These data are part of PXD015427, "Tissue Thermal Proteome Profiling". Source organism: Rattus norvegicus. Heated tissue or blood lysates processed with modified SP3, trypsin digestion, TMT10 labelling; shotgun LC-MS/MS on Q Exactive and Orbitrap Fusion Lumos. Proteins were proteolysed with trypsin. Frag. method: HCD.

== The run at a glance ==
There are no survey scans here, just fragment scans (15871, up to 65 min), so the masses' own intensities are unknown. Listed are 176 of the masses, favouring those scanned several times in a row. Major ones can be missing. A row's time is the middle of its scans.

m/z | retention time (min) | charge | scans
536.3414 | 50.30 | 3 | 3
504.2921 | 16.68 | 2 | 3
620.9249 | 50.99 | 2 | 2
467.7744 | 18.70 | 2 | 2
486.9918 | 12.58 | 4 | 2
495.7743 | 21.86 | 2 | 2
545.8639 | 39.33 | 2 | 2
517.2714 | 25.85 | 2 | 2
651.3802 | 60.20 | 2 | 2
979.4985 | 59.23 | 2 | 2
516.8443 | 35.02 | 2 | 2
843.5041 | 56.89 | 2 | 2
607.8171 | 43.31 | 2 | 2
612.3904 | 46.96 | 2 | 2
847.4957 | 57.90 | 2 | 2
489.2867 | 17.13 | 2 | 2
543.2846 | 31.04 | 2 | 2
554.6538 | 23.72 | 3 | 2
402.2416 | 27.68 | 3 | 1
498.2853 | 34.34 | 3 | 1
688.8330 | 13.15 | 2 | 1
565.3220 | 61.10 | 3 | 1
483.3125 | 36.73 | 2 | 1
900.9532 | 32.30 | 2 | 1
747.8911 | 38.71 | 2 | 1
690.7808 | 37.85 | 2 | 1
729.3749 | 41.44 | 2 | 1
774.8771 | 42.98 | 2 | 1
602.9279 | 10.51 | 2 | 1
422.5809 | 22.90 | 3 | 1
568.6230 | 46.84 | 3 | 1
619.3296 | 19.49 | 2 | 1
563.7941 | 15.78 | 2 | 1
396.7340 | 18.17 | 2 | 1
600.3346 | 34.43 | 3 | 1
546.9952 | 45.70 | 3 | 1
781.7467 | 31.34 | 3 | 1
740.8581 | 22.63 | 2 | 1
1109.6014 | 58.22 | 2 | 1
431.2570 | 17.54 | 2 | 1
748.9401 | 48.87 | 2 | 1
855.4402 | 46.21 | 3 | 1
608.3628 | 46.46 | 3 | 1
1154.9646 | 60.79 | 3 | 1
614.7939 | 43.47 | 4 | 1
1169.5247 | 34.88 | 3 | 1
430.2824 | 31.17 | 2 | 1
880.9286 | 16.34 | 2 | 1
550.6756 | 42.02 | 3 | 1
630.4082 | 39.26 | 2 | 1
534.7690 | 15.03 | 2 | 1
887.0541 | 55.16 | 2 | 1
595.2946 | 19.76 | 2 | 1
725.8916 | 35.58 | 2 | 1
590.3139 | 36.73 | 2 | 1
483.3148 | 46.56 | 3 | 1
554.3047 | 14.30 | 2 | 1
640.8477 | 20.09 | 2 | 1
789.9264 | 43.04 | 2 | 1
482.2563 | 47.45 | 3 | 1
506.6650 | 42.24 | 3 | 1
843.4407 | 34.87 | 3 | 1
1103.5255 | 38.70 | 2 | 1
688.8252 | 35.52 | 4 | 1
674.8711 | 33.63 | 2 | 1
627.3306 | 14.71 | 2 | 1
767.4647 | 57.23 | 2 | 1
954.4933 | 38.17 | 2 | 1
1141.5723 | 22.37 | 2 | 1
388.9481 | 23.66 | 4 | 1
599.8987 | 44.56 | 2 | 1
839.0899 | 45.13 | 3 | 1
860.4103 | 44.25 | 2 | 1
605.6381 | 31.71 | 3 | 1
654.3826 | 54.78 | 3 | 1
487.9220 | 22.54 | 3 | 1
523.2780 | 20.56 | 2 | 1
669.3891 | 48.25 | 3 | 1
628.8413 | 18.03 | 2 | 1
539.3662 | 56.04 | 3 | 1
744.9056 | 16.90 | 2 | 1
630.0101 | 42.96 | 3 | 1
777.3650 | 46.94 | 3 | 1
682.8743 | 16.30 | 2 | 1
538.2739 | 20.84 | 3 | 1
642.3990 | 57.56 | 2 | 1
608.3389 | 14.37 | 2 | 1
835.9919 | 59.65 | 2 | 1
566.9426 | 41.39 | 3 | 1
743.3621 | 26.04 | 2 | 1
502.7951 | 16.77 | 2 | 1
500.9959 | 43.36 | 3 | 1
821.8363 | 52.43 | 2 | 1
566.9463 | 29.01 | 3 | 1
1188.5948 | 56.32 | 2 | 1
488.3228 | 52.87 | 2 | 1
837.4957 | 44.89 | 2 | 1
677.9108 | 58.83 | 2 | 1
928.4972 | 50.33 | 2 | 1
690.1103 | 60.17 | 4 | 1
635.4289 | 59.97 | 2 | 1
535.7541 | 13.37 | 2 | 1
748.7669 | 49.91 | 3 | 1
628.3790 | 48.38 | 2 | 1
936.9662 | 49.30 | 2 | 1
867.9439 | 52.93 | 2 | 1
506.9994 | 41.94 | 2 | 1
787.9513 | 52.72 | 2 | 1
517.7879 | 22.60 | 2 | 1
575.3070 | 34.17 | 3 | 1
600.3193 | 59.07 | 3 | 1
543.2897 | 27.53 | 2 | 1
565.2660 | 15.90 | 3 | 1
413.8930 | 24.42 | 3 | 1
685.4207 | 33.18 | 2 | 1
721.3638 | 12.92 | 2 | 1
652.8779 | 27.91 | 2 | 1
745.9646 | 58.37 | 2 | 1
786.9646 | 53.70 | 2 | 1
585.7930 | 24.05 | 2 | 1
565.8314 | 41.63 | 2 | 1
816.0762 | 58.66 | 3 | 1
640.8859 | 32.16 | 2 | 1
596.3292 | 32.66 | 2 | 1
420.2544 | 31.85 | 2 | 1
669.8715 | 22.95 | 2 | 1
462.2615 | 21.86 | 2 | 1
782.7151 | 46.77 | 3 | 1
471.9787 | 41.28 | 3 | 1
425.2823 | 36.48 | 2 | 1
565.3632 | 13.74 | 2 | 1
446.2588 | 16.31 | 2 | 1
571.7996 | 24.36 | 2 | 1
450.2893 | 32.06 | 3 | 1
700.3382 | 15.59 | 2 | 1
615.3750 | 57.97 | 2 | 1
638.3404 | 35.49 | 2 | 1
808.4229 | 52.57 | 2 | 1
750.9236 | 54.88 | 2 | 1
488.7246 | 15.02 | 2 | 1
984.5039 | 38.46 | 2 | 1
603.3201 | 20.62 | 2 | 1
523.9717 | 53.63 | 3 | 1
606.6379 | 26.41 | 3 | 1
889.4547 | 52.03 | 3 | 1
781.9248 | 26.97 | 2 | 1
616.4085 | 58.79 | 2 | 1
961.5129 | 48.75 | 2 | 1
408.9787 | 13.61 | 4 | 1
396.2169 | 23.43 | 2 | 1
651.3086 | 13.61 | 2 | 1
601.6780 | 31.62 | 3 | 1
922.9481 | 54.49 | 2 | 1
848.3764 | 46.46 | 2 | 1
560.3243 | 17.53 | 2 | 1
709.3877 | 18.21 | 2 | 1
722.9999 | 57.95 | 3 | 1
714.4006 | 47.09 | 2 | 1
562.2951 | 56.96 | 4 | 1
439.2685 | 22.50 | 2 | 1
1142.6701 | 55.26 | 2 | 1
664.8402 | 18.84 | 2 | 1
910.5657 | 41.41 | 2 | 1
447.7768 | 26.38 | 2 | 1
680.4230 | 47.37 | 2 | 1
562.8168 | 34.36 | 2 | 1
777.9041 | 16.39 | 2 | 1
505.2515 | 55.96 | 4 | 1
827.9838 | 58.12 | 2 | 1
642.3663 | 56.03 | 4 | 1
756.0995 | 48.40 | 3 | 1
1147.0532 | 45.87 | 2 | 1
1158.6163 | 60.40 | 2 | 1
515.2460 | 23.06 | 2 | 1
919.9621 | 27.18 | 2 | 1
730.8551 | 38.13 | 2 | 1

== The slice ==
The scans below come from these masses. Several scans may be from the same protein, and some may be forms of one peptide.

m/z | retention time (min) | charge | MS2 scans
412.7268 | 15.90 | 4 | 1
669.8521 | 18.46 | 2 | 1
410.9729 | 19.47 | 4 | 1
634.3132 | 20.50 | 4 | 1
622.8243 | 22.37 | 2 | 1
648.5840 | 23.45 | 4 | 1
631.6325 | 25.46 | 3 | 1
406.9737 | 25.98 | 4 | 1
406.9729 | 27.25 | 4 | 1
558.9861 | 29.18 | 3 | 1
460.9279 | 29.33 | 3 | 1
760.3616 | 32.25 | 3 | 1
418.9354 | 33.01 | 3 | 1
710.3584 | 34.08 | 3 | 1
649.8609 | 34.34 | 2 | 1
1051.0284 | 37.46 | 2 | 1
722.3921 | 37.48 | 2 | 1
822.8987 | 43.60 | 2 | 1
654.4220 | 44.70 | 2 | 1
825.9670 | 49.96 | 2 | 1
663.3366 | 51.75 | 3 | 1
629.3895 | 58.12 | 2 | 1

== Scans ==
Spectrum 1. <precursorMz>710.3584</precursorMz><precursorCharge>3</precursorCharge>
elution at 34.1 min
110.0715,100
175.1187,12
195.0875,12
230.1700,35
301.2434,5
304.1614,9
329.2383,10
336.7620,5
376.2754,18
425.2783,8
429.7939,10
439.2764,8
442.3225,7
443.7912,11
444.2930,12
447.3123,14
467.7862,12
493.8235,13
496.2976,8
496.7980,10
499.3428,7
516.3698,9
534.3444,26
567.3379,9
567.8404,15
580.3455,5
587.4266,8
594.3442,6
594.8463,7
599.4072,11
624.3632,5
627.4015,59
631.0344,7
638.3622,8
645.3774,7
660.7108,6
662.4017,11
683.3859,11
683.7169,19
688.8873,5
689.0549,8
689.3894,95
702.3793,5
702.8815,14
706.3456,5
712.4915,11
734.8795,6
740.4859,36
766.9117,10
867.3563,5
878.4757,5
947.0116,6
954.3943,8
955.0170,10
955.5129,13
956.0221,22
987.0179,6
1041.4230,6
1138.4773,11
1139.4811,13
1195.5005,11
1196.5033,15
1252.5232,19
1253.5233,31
Fragment ions: y1 175.12, y8 867.36, y9 954.39, y10 1041.42, y11 1138.48, y12 1195.50, y13 1252.52, b1 329.24, b2 442.32, b3 499.34, b4 627.40, b5 740.49, b6++ 439.28, b7++ 467.79, b8++ 496.30, a1 301.24, a4 599.41, a5 712.49, immonium H 110.07, tag ion 230.17, y11 M+1 1139.48, y12 M+1 1196.50
Candidate: [TMT6plex]-VLGQLHGGPSSC[Carbamidomethyl]SATGTN[Deamidated]R
Probability correct: 0.85
Not ruled out: none
From: Protease 1 (P15636, Achromobacter lyticus), a common contaminant

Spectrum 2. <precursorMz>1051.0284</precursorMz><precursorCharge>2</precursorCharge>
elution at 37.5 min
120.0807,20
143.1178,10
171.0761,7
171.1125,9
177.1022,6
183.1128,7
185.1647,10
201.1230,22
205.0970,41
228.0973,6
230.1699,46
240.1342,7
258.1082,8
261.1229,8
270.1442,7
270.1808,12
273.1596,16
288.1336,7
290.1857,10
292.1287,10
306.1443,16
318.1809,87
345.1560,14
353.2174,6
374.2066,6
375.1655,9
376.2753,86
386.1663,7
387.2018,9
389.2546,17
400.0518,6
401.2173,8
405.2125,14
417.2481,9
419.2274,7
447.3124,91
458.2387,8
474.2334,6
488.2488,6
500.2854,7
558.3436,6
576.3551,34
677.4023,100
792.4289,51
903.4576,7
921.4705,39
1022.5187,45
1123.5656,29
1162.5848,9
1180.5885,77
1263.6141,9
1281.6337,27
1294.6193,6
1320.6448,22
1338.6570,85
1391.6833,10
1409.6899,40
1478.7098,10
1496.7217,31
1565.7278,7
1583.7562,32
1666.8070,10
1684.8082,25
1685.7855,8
Fragment ions: y1 376.28, y2 447.31, y3 576.36, y4 677.40, y5 792.43, y7 1022.52, y8 1123.57, y10 1281.63, y11 1338.66, y12 1409.69, y13 1496.72, y14 1583.76, y15 1684.81, b2 205.10, b3 318.18, b4 417.25, b10 921.47, b13 1180.59, y3-H2O 558.34, y10-H2O 1263.61, y11-H2O 1320.64, y12-H2O 1391.68, y13-H2O 1478.71, y15-H2O 1666.81, b5-H2O 500.29, b10-H2O 903.46, a2 177.10, a3 290.19, a4 389.25, int(GI-CO) 143.12, int(GI) 171.11, int(VT-H2O) 183.11, int(VT) 201.12, int(GIV) 270.18, immonium F 120.08, tag ion 230.17
Candidate: FGIVTSSAGTGTTEDTEAK[TMT6plex]
Probability correct: 0.99
Not ruled out: none
From: SAP domain-containing ribonucleoprotein (Sarnp, Q498U4)

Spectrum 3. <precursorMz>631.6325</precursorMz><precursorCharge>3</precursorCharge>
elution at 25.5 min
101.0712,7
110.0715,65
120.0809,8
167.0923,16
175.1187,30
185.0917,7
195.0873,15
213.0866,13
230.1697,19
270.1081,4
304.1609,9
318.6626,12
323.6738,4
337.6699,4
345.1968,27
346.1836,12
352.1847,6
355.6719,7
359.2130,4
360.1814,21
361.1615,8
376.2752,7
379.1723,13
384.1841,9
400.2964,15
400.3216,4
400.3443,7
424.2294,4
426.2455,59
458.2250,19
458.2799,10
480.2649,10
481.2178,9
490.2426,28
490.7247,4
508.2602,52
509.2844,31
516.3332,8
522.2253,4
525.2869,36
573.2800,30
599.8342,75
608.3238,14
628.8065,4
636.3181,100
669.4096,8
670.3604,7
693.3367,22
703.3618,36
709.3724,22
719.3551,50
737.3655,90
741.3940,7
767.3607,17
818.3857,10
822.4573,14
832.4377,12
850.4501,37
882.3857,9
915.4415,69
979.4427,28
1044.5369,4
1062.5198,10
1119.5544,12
Fragment ions: y1 175.12, y4 490.24, y9++ 522.23, b1 345.20, b2 508.26, b3 636.32, b4 737.37, b5 850.45, b7 1062.52, b8 1119.55, b9++ 628.81, y4-CH4SO 426.25, y5-CH4SO 573.28, y7-CH4SO 767.36, y8-CH4SO 882.39, y9-CH4SO 979.44, b4-H2O 719.36, b5-H2O 832.44, a2 480.26, a3 608.32, a4 709.37, a5 822.46, int(GH-CO) 167.09, int(PD-CO) 185.09, int(GH) 195.09, int(PD) 213.09, int(PDG) 270.11, immonium Q 101.07, immonium H 110.07, tag ion 230.17
Candidate: [TMT6plex]-DYQTLPDGHM[Oxidation]PAM[Oxidation]R
Probability correct: 0.99
Not ruled out: none
From: Actin-binding LIM protein 1 (Ablim1, A0A8I5Y6A1)

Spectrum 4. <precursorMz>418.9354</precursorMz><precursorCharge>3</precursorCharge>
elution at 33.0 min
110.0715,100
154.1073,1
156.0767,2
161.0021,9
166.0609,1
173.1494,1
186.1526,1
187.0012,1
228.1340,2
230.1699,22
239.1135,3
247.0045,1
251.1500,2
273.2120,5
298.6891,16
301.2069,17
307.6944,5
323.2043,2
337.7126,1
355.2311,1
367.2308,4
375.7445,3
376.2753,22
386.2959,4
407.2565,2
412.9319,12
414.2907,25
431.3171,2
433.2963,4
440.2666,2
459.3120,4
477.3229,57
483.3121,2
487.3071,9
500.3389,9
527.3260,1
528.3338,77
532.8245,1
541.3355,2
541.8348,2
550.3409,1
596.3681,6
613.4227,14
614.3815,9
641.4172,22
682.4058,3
Fragment ions: y1 376.28, y2 477.32, y3 614.38, y3++ 307.69, b1 301.21, b2 414.29, b3 528.33, b4 641.42, b6++ 440.27, y2-H2O 459.31, y3-H2O 596.37, y3-H2O++ 298.69, y4-H2O++ 355.23, a1 273.21, a2 386.30, a3 500.34, a4 613.42, prec-H2O+++ 412.93, int(LN) 228.13, int(HT) 239.11, int(LH) 251.15, immonium H 110.07, tag ion 230.17
Candidate: [TMT6plex]-ALNLHTK[TMT6plex]
Probability correct: 0.99
Not ruled out: none
From: D-glutamate cyclase, mitochondrial (Dglucy, D4A9W3)

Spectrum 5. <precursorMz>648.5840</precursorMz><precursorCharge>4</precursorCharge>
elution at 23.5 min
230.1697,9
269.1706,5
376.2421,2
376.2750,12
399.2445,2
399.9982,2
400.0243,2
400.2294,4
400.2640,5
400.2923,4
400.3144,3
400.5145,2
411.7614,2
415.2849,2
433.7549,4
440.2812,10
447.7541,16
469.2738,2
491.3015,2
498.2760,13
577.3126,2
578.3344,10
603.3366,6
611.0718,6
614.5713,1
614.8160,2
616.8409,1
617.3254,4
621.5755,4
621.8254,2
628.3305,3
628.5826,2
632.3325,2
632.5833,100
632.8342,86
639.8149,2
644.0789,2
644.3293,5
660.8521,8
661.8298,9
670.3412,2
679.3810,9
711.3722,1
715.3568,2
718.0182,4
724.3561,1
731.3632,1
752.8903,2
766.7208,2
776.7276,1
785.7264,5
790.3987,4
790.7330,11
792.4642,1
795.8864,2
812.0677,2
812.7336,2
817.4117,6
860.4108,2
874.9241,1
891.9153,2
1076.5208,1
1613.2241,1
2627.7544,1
Fragment ions: y1 376.28, y2 491.30, y3 578.33, y4 679.38, y5 792.46, y8++ 603.34, y9++ 660.85, y10++ 711.37, b6++ 447.75, b2-NH3 440.28, b3-NH3++ 269.17, b13-NH3++ 891.92, prec-CH4SO++++ 632.58, prec-H2O++++ 644.08, prec-NH3++++ 644.33, tag ion 230.17, prec-CH4SO++++ M+1 632.83
Candidate: [TMT6plex]-ARPPQDEM[Oxidation]TDREQLTSDK[TMT6plex]
Probability correct: 0.99
Not ruled out: none
From: Integrin alpha-8 (Itga8, F7F1E3)

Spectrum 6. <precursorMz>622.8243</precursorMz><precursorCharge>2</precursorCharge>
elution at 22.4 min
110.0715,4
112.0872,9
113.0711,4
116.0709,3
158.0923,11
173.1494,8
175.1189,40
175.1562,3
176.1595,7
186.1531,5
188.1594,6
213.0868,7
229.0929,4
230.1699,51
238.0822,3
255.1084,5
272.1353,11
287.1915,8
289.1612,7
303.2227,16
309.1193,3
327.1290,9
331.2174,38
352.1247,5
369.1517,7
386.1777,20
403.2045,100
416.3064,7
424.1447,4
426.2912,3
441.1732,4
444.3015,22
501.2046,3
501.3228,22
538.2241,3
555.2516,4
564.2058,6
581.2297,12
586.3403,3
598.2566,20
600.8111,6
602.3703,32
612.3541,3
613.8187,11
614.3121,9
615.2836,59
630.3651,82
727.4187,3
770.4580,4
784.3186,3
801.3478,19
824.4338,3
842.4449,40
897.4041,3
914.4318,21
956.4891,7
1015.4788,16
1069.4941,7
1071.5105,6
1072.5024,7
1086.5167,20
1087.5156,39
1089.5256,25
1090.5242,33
Fragment ions: y1 175.12, y2 289.16, y3 403.20, y5 615.28, y7 801.35, y8 914.43, b1 331.22, b2 444.30, b3 501.32, b4 630.37, b5 727.42, b6 842.44, b7 956.49, y1-NH3 158.09, y2-NH3 272.14, y3-NH3 386.18, y4-NH3 501.20, y5-NH3 598.26, y7-NH3 784.32, y8-NH3 897.40, b2-H2O 426.29, b4-H2O 612.35, b6-H2O 824.43, a1 303.22, a2 416.31, a4 602.37, prec-H2O++ 613.82, prec-NH3++ 614.31, int(PD) 213.09, int(NN) 229.09, int(PDN) 327.13, int(PDNN) 441.17, immonium R-NH3 112.09, tag ion 230.17
Candidate: [TMT6plex]-TLGEPDNNR
Probability correct: 0.99
Not ruled out: none
From: Hydroxycarboxylic acid receptor 2 (Hcar2, Q80Z39)

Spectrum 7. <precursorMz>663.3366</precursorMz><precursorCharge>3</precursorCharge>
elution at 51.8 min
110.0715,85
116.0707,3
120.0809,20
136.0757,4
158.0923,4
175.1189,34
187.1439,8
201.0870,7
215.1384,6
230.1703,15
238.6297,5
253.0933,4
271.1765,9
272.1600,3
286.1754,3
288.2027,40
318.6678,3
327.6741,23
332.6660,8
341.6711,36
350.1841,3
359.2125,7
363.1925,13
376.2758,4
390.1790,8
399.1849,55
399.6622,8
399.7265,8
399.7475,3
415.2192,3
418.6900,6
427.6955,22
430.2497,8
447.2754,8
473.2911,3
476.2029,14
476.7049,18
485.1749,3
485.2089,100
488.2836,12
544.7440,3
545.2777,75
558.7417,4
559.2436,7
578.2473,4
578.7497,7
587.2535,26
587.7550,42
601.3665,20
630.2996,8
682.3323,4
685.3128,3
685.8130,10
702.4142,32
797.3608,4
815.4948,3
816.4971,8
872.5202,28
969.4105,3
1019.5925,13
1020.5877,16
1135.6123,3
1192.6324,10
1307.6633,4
Fragment ions: y1 175.12, y2 288.20, y4 488.28, y5 601.37, y6 702.41, y7 815.49, y8 872.52, y9 1019.59, b1 359.21, b2 430.25, b3 545.28, b4 682.33, b4++ 341.67, b5 797.36, b5++ 399.18, b6++ 427.70, b7 969.41, b7++ 485.21, b8++ 558.74, b9++ 587.25, y1-NH3 158.09, y2-NH3 271.18, b4-H2O++ 332.67, b5-H2O++ 390.18, b6-H2O++ 418.69, b7-H2O++ 476.20, b9-H2O++ 578.25, b11-H2O++ 685.31, b11-NH3++ 685.81, int(IT-CO) 187.14, int(AE) 201.09, int(IT) 215.14, int(N[Deamidated]H) 253.09, int(GIT) 272.16, int(TLA) 286.18, int(TLAE) 415.22, immonium H 110.07, immonium F 120.08, tag ion 230.17, y9 M+1 1020.59
Candidate: [TMT6plex]-EAN[Deamidated]HDGDFGITLAELR
Probability correct: 0.99
Not ruled out: none
From: Plasma membrane calcium-transporting ATPase 1 (Atp2b1, P11505)

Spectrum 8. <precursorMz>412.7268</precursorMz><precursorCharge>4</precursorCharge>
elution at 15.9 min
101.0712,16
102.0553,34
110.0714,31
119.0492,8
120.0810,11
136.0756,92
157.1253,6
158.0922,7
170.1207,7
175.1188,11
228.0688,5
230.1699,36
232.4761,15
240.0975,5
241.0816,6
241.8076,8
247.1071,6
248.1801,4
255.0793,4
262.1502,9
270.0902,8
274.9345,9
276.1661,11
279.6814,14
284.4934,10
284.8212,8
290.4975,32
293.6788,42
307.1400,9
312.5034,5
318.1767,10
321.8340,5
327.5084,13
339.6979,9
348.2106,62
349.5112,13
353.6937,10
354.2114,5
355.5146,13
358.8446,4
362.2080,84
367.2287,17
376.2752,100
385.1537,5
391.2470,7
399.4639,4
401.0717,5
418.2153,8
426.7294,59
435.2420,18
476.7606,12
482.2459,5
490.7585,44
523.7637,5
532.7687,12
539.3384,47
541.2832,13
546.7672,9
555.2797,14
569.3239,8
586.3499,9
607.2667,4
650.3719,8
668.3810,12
Fragment ions: y1 376.28, y2 539.34, y3 668.38, b3 586.35, b3++ 293.68, b4++ 362.21, b4+++ 241.81, b5++ 426.73, b5+++ 284.82, b6++ 490.76, b6+++ 327.51, b7++ 555.28, y3-H2O 650.37, b3-NH3 569.32, b4-NH3++ 353.69, b5-NH3++ 418.22, b6-NH3++ 482.25, b7-NH3++ 546.77, immonium Q 101.07, immonium E 102.06, immonium H 110.07, immonium Y 136.08, tag ion 230.17
Candidate: [TMT6plex]-RAEHEQEYK[TMT6plex]
Probability correct: 0.99
Not ruled out: none
From: non-specific serine/threonine protein kinase (Tnik, A0A8I5ZQ07)

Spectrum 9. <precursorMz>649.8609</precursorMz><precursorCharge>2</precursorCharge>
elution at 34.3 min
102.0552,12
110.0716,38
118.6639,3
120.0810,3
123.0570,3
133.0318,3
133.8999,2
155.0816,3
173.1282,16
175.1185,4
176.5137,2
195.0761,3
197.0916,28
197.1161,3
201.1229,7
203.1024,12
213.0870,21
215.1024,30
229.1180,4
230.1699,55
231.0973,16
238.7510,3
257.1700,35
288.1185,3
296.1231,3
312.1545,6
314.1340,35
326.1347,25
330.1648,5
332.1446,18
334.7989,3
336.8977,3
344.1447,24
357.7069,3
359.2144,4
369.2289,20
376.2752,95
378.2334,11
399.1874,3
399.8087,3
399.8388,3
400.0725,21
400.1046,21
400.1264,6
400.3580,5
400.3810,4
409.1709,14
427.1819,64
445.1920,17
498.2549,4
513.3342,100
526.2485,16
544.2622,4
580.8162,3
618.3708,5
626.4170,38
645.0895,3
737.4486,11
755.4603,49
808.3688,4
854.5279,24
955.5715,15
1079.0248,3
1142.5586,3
Fragment ions: y1 376.28, y2 513.33, y3 626.42, y4 755.46, y4++ 378.23, y5 854.53, y6 955.57, b2 215.10, b3 344.14, b4 445.19, b5 544.26, y4-H2O 737.45, y4-H2O++ 369.23, b2-H2O 197.09, b3-H2O 326.13, b4-H2O 427.18, b5-H2O 526.25, int(TV-CO) 173.13, int(TV) 201.12, int(TE-CO) 203.10, int(TE-H2O) 213.09, int(VE) 229.12, int(TE) 231.10, int(ETV-H2O) 312.15, int(TET-H2O) 314.13, int(ETV) 330.16, int(TET) 332.14, immonium E 102.06, immonium H 110.07, tag ion 230.17
Candidate: [Acetyl]-ATETVELHK[TMT6plex]
Probability correct: 0.99
Not ruled out: none
From: SAP domain-containing ribonucleoprotein (Sarnp, Q498U4)

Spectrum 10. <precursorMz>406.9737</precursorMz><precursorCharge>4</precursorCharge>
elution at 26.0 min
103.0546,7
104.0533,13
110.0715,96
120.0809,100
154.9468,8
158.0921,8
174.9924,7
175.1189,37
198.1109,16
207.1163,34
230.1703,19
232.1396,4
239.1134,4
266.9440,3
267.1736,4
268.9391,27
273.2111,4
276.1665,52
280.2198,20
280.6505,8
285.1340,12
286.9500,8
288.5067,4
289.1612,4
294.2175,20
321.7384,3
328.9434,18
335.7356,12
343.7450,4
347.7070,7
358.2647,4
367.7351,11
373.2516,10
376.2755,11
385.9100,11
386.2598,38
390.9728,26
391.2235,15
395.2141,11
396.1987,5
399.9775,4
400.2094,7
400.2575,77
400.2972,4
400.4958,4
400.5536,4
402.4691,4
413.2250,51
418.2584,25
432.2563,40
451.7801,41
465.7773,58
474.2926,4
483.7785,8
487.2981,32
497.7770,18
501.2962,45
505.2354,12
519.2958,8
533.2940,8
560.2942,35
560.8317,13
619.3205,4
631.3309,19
Fragment ions: y1 175.12, y2 276.17, y3 413.23, y3++ 207.12, y4 560.29, y4++ 280.65, y5 631.33, b1++ 294.22, b2++ 367.74, b3++ 432.26, b4++ 497.78, b5++ 533.29, y1-NH3 158.09, y3-H2O 395.21, y3-NH3 396.20, y3-H2O++ 198.11, prec-CH4SO++++ 390.97, prec-H2O++++ 402.47, int(HT) 239.11, int(FH) 285.13, immonium M 104.05, immonium H 110.07, immonium F 120.08, tag ion 230.17, prec-CH4SO++++ M+1 391.22
Candidate: [TMT6plex]-K[TMT6plex]M[Oxidation]EMAFHTR
Probability correct: 0.98
Not ruled out: none
From: Neurolysin, mitochondrial (Nln, P42676)

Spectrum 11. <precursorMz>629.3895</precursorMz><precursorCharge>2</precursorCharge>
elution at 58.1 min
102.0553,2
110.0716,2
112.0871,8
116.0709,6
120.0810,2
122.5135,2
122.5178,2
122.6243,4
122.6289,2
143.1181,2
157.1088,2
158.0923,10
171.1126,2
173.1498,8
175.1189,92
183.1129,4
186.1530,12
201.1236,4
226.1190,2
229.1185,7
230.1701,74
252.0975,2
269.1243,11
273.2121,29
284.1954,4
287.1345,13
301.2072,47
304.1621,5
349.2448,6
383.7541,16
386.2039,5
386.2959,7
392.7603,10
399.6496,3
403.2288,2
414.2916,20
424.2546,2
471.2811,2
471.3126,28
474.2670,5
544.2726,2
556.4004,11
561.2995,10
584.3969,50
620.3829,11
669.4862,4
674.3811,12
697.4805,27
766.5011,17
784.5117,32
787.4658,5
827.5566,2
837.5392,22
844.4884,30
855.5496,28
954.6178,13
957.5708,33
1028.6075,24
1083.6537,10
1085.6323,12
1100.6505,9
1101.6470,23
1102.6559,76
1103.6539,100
Fragment ions: y1 175.12, y2 304.16, y3 403.23, y4 474.27, y5 561.30, y6 674.38, y7 787.47, y8 844.49, y9 957.57, b1 301.21, b2 414.29, b3 471.31, b4 584.40, b5 697.48, b6 784.51, b7 855.55, b8 954.62, b9 1083.65, y1-H2O 157.11, y1-NH3 158.09, y2-NH3 287.13, y3-NH3 386.20, y5-NH3 544.27, b6-H2O 766.50, b7-H2O 837.54, a1 273.21, a2 386.30, a4 556.40, a5 669.49, a7 827.56, prec-H2O++ 620.38, int(LG-CO) 143.12, int(LG) 171.11, int(LS-H2O) 183.11, int(LS) 201.12, int(VE) 229.12, int(LGL) 284.20, immonium E 102.06, immonium R-NH3 112.09, tag ion 230.17
Candidate: [TMT6plex]-ALGLLSAVER
Probability correct: 0.99
Not ruled out: none
From: DENN domain containing 4B (Dennd4b, F1LTT7)

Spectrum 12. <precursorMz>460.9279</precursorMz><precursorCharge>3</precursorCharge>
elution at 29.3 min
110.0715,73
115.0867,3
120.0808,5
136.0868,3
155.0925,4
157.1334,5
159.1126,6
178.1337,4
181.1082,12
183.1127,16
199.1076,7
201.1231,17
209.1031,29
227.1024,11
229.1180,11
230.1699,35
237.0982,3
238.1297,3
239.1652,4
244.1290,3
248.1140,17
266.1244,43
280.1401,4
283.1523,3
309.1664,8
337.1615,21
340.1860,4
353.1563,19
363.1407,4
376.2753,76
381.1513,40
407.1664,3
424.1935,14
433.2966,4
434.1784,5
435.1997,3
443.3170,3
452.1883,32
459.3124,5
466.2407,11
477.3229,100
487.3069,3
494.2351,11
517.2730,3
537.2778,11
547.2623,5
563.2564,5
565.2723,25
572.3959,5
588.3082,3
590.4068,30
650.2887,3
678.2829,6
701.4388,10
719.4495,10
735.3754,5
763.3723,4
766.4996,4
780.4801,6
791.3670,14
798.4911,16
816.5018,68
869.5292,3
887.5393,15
Fragment ions: y1 376.28, y2 477.32, y2++ 239.17, y3 590.41, y4 719.45, y5 816.50, y6 887.54, b2 229.12, b5 494.24, b6 565.27, b8 791.37, y2-H2O 459.31, y3-H2O 572.40, y4-H2O 701.44, y5-H2O 798.49, y6-H2O 869.53, b6-H2O 547.26, a2 201.12, a5 466.24, a6 537.28, a8 763.37, int(AH-CO) 181.11, int(PE-CO) 199.11, int(AH) 209.10, int(PE) 227.10, int(GAH) 266.12, int(AHA) 280.14, int(GAHA) 337.16, int(PEL) 340.19, int(DGAH) 381.15, int(HAPE) 435.20, immonium H 110.07, tag ion 230.17
Candidate: LDGAHAPELTK[TMT6plex]
Probability correct: 0.99
Not ruled out: none
From: Glutaredoxin-3 (Glrx3, Q9JLZ1)

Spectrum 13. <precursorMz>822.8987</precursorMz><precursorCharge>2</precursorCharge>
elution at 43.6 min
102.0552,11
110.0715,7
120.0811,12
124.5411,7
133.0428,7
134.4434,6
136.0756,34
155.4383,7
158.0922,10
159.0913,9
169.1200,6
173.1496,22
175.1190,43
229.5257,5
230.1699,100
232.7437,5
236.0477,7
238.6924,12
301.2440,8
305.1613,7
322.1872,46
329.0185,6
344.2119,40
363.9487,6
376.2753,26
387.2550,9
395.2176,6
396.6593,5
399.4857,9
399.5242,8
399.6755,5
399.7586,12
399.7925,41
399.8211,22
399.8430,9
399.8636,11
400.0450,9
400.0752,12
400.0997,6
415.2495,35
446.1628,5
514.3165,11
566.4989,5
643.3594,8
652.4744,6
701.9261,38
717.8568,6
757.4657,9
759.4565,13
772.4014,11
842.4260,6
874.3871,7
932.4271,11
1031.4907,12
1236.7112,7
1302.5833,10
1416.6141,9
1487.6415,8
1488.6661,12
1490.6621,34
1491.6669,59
Fragment ions: y1 175.12, y2 322.19, b1 344.21, b2 415.25, b3 514.32, b4 643.36, b5 772.40, b6 932.43, b7 1031.49, y1-NH3 158.09, y2-NH3 305.16, a2 387.26, immonium E 102.06, immonium F 120.08, immonium C(cam) 133.04, immonium Y 136.08, tag ion 230.17
Candidate: [TMT6plex]-NAVEEC[Carbamidomethyl]VYEFR
Probability correct: 0.99
Not ruled out: none
From: Heat shock protein 105 kDa (Hsph1, Q66HA8)

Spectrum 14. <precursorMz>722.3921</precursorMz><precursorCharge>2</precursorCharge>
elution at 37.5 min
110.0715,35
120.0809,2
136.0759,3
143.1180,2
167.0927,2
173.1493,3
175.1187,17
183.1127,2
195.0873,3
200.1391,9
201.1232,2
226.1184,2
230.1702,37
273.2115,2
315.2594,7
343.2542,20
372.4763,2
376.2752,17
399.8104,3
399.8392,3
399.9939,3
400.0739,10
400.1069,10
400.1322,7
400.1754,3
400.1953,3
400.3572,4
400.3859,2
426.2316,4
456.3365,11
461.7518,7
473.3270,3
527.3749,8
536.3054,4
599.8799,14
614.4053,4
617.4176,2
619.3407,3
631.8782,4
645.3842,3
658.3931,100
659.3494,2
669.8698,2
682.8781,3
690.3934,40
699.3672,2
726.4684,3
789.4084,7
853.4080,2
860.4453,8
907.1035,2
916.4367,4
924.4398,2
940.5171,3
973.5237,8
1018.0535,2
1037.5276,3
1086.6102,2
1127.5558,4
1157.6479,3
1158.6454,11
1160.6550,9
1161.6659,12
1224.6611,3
Fragment ions: y1 376.28, y2 536.31, b1 343.25, b2 456.34, b3 527.37, b4 614.41, y3-CH4SO 619.34, y5-CH4SO 853.41, y7-CH4SO 1037.53, a1 315.26, prec-CH4SO++ 690.39, tag ion 230.17
Candidate: [TMT6plex]-LLASM[Oxidation]M[Oxidation]C[Carbamidomethyl]K[TMT6plex]
Probability correct: 0.90
Not ruled out: none
From: Phosphoribosyl pyrophosphate synthase-associated protein 2 (Prpsap2, O08618)

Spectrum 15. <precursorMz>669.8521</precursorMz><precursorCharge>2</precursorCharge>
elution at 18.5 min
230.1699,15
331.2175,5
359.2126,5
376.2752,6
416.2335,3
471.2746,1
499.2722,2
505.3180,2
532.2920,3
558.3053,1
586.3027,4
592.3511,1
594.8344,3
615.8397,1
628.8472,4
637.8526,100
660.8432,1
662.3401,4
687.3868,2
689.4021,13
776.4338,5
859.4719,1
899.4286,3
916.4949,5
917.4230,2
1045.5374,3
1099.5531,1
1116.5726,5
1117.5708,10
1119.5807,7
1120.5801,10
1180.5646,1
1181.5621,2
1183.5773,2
Fragment ions: y1 376.28, y2 505.32, y3 592.35, y4 689.40, y5 776.43, b1 359.21, b2 416.23, y6-CH4SO 859.47, y7-CH4SO 916.49, b3-CH4SO 499.27, b4-CH4SO 586.30, b7-CH4SO 899.43, a1 331.22, prec-CH4SO++ 637.85, prec-H2O++ 660.84, tag ion 230.17
Candidate: [TMT6plex]-EGM[Oxidation]SPSEK[TMT6plex]
Probability correct: 0.99
Not ruled out: none
From: non-specific serine/threonine protein kinase (Tnik, A0A8I5ZQ07)

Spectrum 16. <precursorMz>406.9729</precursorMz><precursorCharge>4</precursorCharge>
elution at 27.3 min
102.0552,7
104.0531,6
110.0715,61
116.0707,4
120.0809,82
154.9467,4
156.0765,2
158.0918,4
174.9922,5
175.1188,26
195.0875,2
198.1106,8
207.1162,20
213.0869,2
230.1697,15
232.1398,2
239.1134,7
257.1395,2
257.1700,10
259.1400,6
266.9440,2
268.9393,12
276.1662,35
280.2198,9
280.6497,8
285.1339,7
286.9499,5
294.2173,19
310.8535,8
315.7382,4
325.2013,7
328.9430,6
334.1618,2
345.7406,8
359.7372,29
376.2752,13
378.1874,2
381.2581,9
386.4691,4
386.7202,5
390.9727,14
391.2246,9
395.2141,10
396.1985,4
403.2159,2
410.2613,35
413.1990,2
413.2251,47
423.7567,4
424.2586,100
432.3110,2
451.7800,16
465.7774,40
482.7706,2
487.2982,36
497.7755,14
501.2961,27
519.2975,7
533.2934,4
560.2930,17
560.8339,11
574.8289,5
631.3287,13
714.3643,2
Same precursor as scan 10. A modification may sit on another residue here, which would move the fragments between the two sites. The peaks in common include that scan's b5++, y1, y2, y3, y3++, y4, y4++ and y5.
Fragment ions: y1 175.12, y2 276.17, y3 413.23, y3++ 207.12, y4 560.29, y4++ 280.65, y5 631.33, b1++ 294.22, b2++ 359.74, b3++ 424.26, b4++ 497.78, b5++ 533.29, y1-NH3 158.09, y2-NH3 259.14, y3-H2O 395.21, y3-NH3 396.20, y3-H2O++ 198.11, y6-CH4SO 714.36, prec-CH4SO++++ 390.97, int(HT) 239.11, int(FH-CO) 257.14, int(FH) 285.13, immonium E 102.06, immonium M 104.05, immonium H 110.07, immonium F 120.08, tag ion 230.17, prec-CH4SO++++ M+1 391.22
Candidate: [TMT6plex]-K[TMT6plex]MEM[Oxidation]AFHTR
Probability correct: 0.98
Not ruled out: none
From: Neurolysin, mitochondrial (Nln, P42676)

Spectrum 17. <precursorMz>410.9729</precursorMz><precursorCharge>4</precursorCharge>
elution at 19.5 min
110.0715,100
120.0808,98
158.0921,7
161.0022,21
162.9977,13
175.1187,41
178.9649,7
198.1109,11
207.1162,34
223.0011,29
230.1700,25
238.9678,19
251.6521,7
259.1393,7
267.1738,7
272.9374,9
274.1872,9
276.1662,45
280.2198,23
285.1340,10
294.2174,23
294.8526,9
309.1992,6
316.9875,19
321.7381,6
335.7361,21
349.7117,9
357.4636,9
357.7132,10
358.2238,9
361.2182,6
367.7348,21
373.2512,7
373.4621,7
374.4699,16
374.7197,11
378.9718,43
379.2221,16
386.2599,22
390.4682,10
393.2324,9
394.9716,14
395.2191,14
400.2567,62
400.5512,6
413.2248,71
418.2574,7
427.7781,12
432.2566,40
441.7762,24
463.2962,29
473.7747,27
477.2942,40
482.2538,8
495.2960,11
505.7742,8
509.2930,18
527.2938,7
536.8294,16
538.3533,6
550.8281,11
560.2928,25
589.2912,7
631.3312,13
Against scan 10, this peptide measures about 16.00 Da heavier. Shared peaks include scan 10's b2++, b3++, y1, y2, y3, y3++, y4 and y5. Shifted by that mass, divided by the ion's charge: scan 10's b4++ to 505.77.
Fragment ions: y1 175.12, y2 276.17, y3 413.22, y3++ 207.12, y4 560.29, y5 631.33, b1++ 294.22, b2++ 367.73, b3++ 432.26, b4++ 505.77, y1-NH3 158.09, y2-NH3 259.14, y3-H2O 395.22, y3-H2O++ 198.11, prec-CH4SO++++ 394.97, int(FH) 285.13, immonium H 110.07, immonium F 120.08, tag ion 230.17
Candidate: [TMT6plex]-K[TMT6plex]M[Oxidation]EM[Oxidation]AFHTR
Probability correct: 0.99
Not ruled out: none
From: Neurolysin, mitochondrial (Nln, P42676)

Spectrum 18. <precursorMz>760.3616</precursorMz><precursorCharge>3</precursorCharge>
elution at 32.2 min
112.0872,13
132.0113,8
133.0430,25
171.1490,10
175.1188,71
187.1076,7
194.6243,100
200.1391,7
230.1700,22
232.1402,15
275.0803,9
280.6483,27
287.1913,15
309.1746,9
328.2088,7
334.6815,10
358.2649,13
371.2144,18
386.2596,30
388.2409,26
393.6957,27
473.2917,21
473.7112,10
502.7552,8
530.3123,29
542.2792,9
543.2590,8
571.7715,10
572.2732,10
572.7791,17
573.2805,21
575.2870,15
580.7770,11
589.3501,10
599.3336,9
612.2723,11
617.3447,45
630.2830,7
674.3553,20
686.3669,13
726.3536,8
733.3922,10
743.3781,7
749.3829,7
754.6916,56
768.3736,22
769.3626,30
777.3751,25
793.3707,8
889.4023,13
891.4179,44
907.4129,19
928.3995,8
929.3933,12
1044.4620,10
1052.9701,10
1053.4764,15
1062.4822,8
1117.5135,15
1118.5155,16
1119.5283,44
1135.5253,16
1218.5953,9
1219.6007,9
Fragment ions: no assignments
Candidate: no peptide assigned

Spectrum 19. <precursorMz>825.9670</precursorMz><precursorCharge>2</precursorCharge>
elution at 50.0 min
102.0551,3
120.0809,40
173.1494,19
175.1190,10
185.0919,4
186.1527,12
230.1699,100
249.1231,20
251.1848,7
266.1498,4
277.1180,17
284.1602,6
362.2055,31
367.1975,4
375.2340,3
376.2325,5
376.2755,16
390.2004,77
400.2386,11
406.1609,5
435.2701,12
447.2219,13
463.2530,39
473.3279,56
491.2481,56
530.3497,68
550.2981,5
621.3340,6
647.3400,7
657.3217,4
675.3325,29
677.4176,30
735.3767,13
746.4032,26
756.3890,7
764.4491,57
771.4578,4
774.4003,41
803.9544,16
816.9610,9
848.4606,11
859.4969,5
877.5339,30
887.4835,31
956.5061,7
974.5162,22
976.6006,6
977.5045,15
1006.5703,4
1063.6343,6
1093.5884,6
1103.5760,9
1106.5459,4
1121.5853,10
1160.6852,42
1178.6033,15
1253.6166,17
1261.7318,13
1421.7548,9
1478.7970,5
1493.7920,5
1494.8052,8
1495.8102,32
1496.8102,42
Fragment ions: y1 376.28, y2 473.33, y3 530.35, y4 677.42, y5 764.45, y6 877.53, y7 976.60, y8 1063.63, y9 1160.69, y10 1261.73, b1 390.20, b2 491.25, b4 675.33, b5 774.40, b6 887.48, b7 974.52, b8 1121.59, b9 1178.60, b4-H2O 657.32, b5-H2O 756.39, b7-H2O 956.51, b8-H2O 1103.58, a1 362.21, a2 463.25, a4 647.34, a5 746.40, a8 1093.59, prec-H2O++ 816.96, int(PS) 185.09, int(PSV-H2O) 266.15, int(PSV) 284.16, immonium F 120.08, tag ion 230.17
Candidate: [TMT6plex]-C[Carbamidomethyl]TPSVISFGPK[TMT6plex]
Probability correct: 0.99
Not ruled out: none
From: Heat shock protein 105 kDa (Hsph1, Q66HA8)

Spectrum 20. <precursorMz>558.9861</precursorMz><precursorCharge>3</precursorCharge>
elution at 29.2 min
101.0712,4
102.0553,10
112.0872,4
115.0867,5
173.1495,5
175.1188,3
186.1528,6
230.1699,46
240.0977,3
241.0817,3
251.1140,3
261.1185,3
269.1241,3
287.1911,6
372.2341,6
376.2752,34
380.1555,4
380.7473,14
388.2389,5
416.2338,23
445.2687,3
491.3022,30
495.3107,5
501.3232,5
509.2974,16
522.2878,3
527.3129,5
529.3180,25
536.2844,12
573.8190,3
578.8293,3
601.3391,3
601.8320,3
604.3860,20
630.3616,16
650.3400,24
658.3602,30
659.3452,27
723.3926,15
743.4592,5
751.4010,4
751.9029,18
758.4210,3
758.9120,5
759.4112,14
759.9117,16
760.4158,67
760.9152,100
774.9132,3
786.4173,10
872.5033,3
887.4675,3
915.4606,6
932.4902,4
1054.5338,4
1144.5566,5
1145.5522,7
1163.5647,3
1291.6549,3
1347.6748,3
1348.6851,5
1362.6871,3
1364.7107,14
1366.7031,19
Fragment ions: y1 376.28, y2 491.30, y3 604.39, y4++ 380.75, y5++ 445.27, y6++ 509.30, y7++ 573.82, y8++ 630.36, b1 287.19, b2 416.23, b3 529.32, b4 658.36, b5 786.42, b6 915.46, b7++ 536.28, b9++ 650.34, y4-NH3 743.46, y4-NH3++ 372.23, y5-NH3 872.50, b7-NH3 1054.53, a2 388.24, a3 501.32, a5 758.42, a6 887.47, immonium Q 101.07, immonium E 102.06, immonium R-NH3 112.09, tag ion 230.17
Candidate: [TMT6plex]-GEIEQERIDK[TMT6plex]
Probability correct: 0.75
Not ruled out: [TMT6plex]-GEIEQERLDK[TMT6plex] 0.20
From: Plasma membrane calcium-transporting ATPase 1 (Atp2b1, P11505) (or a close relative)

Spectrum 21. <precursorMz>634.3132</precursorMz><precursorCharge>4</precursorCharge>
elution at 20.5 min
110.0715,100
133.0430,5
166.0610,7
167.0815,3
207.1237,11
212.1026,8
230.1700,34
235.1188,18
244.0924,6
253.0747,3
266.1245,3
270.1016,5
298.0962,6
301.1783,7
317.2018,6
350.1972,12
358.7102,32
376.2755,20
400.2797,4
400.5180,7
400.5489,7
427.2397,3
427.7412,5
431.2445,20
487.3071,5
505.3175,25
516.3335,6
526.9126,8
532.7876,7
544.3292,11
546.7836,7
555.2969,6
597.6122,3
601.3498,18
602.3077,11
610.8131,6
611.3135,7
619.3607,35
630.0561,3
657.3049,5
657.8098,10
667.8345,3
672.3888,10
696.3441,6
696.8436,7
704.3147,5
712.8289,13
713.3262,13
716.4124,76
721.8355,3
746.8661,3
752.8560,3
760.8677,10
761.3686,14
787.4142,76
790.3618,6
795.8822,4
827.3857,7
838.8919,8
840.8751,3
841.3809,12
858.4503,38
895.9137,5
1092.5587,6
Fragment ions: y1 376.28, y2 505.32, y3 619.36, y4 716.41, y4++ 358.71, y5++ 427.24, y9++ 657.30, y11+++ 526.91, b1 317.20, b2 431.24, b3 544.33, b4 601.35, b5 672.39, b6 787.41, b7 858.45, b9 1092.56, b9++ 546.78, b10++ 610.81, b11++ 667.83, b12++ 696.34, b13++ 760.87, b14++ 840.88, y2-H2O 487.31, y3-H2O++ 301.18, y4-NH3++ 350.20, y10-NH3++ 712.83, a3 516.33, int(PH-CO) 207.12, int(PN) 212.10, int(PH) 235.12, int(NE) 244.09, int(HQ) 266.12, int(C[Carbamidomethyl]H-CO) 270.10, int(C[Carbamidomethyl]H) 298.10, immonium H 110.07, immonium C(cam) 133.04, tag ion 230.17, y5++ M+1 427.74, b10++ M+1 611.31, y9++ M+1 657.81, b12++ M+1 696.84, y10-NH3++ M+1 713.33, b13++ M+1 761.37, b14++ M+1 841.38
Candidate: [TMT6plex]-SNLGADAPHQNGEC[Carbamidomethyl]HPNEK[TMT6plex] picked at isotope +1
Probability correct: 0.99
Not ruled out: none
From: Heat shock protein 105 kDa (Hsph1, Q66HA8)

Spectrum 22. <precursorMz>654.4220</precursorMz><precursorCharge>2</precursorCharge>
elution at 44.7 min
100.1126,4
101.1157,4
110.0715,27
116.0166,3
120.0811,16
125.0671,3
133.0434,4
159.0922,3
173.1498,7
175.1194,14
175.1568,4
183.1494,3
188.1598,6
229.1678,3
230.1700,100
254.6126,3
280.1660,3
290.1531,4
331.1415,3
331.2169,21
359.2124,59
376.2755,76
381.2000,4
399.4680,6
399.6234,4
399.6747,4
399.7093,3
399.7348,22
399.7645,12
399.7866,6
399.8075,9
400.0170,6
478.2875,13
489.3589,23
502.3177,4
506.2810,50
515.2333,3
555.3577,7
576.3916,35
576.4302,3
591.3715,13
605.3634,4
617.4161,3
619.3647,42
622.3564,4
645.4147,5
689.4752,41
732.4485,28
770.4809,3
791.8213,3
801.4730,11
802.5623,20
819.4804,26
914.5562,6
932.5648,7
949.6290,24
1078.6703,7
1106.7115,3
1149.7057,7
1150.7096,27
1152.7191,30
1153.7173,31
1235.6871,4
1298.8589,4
Fragment ions: y1 376.28, y2 489.36, y3 576.39, y4 689.48, y5 802.56, y6 949.63, b1 359.21, b2 506.28, b3 619.36, b4 732.45, b5 819.48, b6 932.56, b5-H2O 801.47, b6-H2O 914.56, a1 331.22, a2 478.29, a3 591.37, prec-H2O++ 645.41, immonium F 120.08, tag ion 230.17
Candidate: [TMT6plex]-EFILSLK[TMT6plex]
Probability correct: 0.99
Not ruled out: none
From: Neurolysin, mitochondrial (Nln, P42676)

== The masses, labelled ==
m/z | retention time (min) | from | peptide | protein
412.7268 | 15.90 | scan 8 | [TMT6plex]-RAEHEQEYK[TMT6plex] | Tnik
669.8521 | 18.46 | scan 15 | [TMT6plex]-EGM[Oxidation]SPSEK[TMT6plex] | Tnik
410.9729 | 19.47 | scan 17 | [TMT6plex]-K[TMT6plex]M[Oxidation]EM[Oxidation]AFHTR | Nln
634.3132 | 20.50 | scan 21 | [TMT6plex]-SNLGADAPHQNGEC[Carbamidomethyl]HPNEK[TMT6plex] picked at isotope +1 | Hsph1
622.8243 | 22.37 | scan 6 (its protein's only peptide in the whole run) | [TMT6plex]-TLGEPDNNR | Hcar2 (rests on one peptide)
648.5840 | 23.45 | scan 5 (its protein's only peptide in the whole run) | [TMT6plex]-ARPPQDEM[Oxidation]TDREQLTSDK[TMT6plex] | Itga8 (rests on one peptide)
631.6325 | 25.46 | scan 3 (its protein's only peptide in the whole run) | [TMT6plex]-DYQTLPDGHM[Oxidation]PAM[Oxidation]R | Ablim1 (rests on one peptide)
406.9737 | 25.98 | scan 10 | [TMT6plex]-K[TMT6plex]M[Oxidation]EMAFHTR | Nln
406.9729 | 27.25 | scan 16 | [TMT6plex]-K[TMT6plex]MEM[Oxidation]AFHTR | Nln
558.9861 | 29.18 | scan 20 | [TMT6plex]-GEIEQERIDK[TMT6plex] (I or L uncertain) | Atp2b1 (or a close relative)
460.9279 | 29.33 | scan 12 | LDGAHAPELTK[TMT6plex] | Glrx3
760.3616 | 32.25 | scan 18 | unknown | -
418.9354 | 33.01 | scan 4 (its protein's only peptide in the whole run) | [TMT6plex]-ALNLHTK[TMT6plex] | Dglucy (rests on one peptide)
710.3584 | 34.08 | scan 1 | [TMT6plex]-VLGQLHGGPSSC[Carbamidomethyl]SATGTN[Deamidated]R | Protease 1 (P15636) of Achromobacter lyticus, a contaminant
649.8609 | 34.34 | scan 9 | [Acetyl]-ATETVELHK[TMT6plex] | Sarnp
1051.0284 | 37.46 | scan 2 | FGIVTSSAGTGTTEDTEAK[TMT6plex] | Sarnp
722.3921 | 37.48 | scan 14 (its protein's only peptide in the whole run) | [TMT6plex]-LLASM[Oxidation]M[Oxidation]C[Carbamidomethyl]K[TMT6plex] | Prpsap2 (rests on one peptide)
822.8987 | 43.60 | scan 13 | [TMT6plex]-NAVEEC[Carbamidomethyl]VYEFR | Hsph1
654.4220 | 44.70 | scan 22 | [TMT6plex]-EFILSLK[TMT6plex] | Nln
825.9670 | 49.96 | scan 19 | [TMT6plex]-C[Carbamidomethyl]TPSVISFGPK[TMT6plex] | Hsph1
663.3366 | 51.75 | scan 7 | [TMT6plex]-EAN[Deamidated]HDGDFGITLAELR | Atp2b1
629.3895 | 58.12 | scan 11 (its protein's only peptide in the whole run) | [TMT6plex]-ALGLLSAVER | Dennd4b (rests on one peptide)

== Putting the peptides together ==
- Scans 2 and 9: 2 peptides of SAP domain-containing ribonucleoprotein (Sarnp, Q498U4). These scans cover residues 2-10 and 181-199 of its 210 residues.
- Scans 7 and 20: 2 peptides of Plasma membrane calcium-transporting ATPase 1 (Atp2b1, P11505). These scans cover residues 20-35 and 748-757 of its 1220 residues. 1 of the peptides could also come from a close relative.
- Scans 8 and 15: 2 peptides of non-specific serine/threonine protein kinase (Tnik, A0A8I5ZQ07). These scans cover residues 439-447 and 494-501 of its 1323 residues.
- Scans 10, 16, 17 and 22: 2 peptides of Neurolysin, mitochondrial (Nln, P42676). These scans cover residues 263-271 and 335-341 of its 704 residues.
- Scans 13, 19 and 21: 3 peptides of Heat shock protein 105 kDa (Hsph1, Q66HA8). These scans cover residues 34-44, 637-647 and 832-850 of its 858 residues.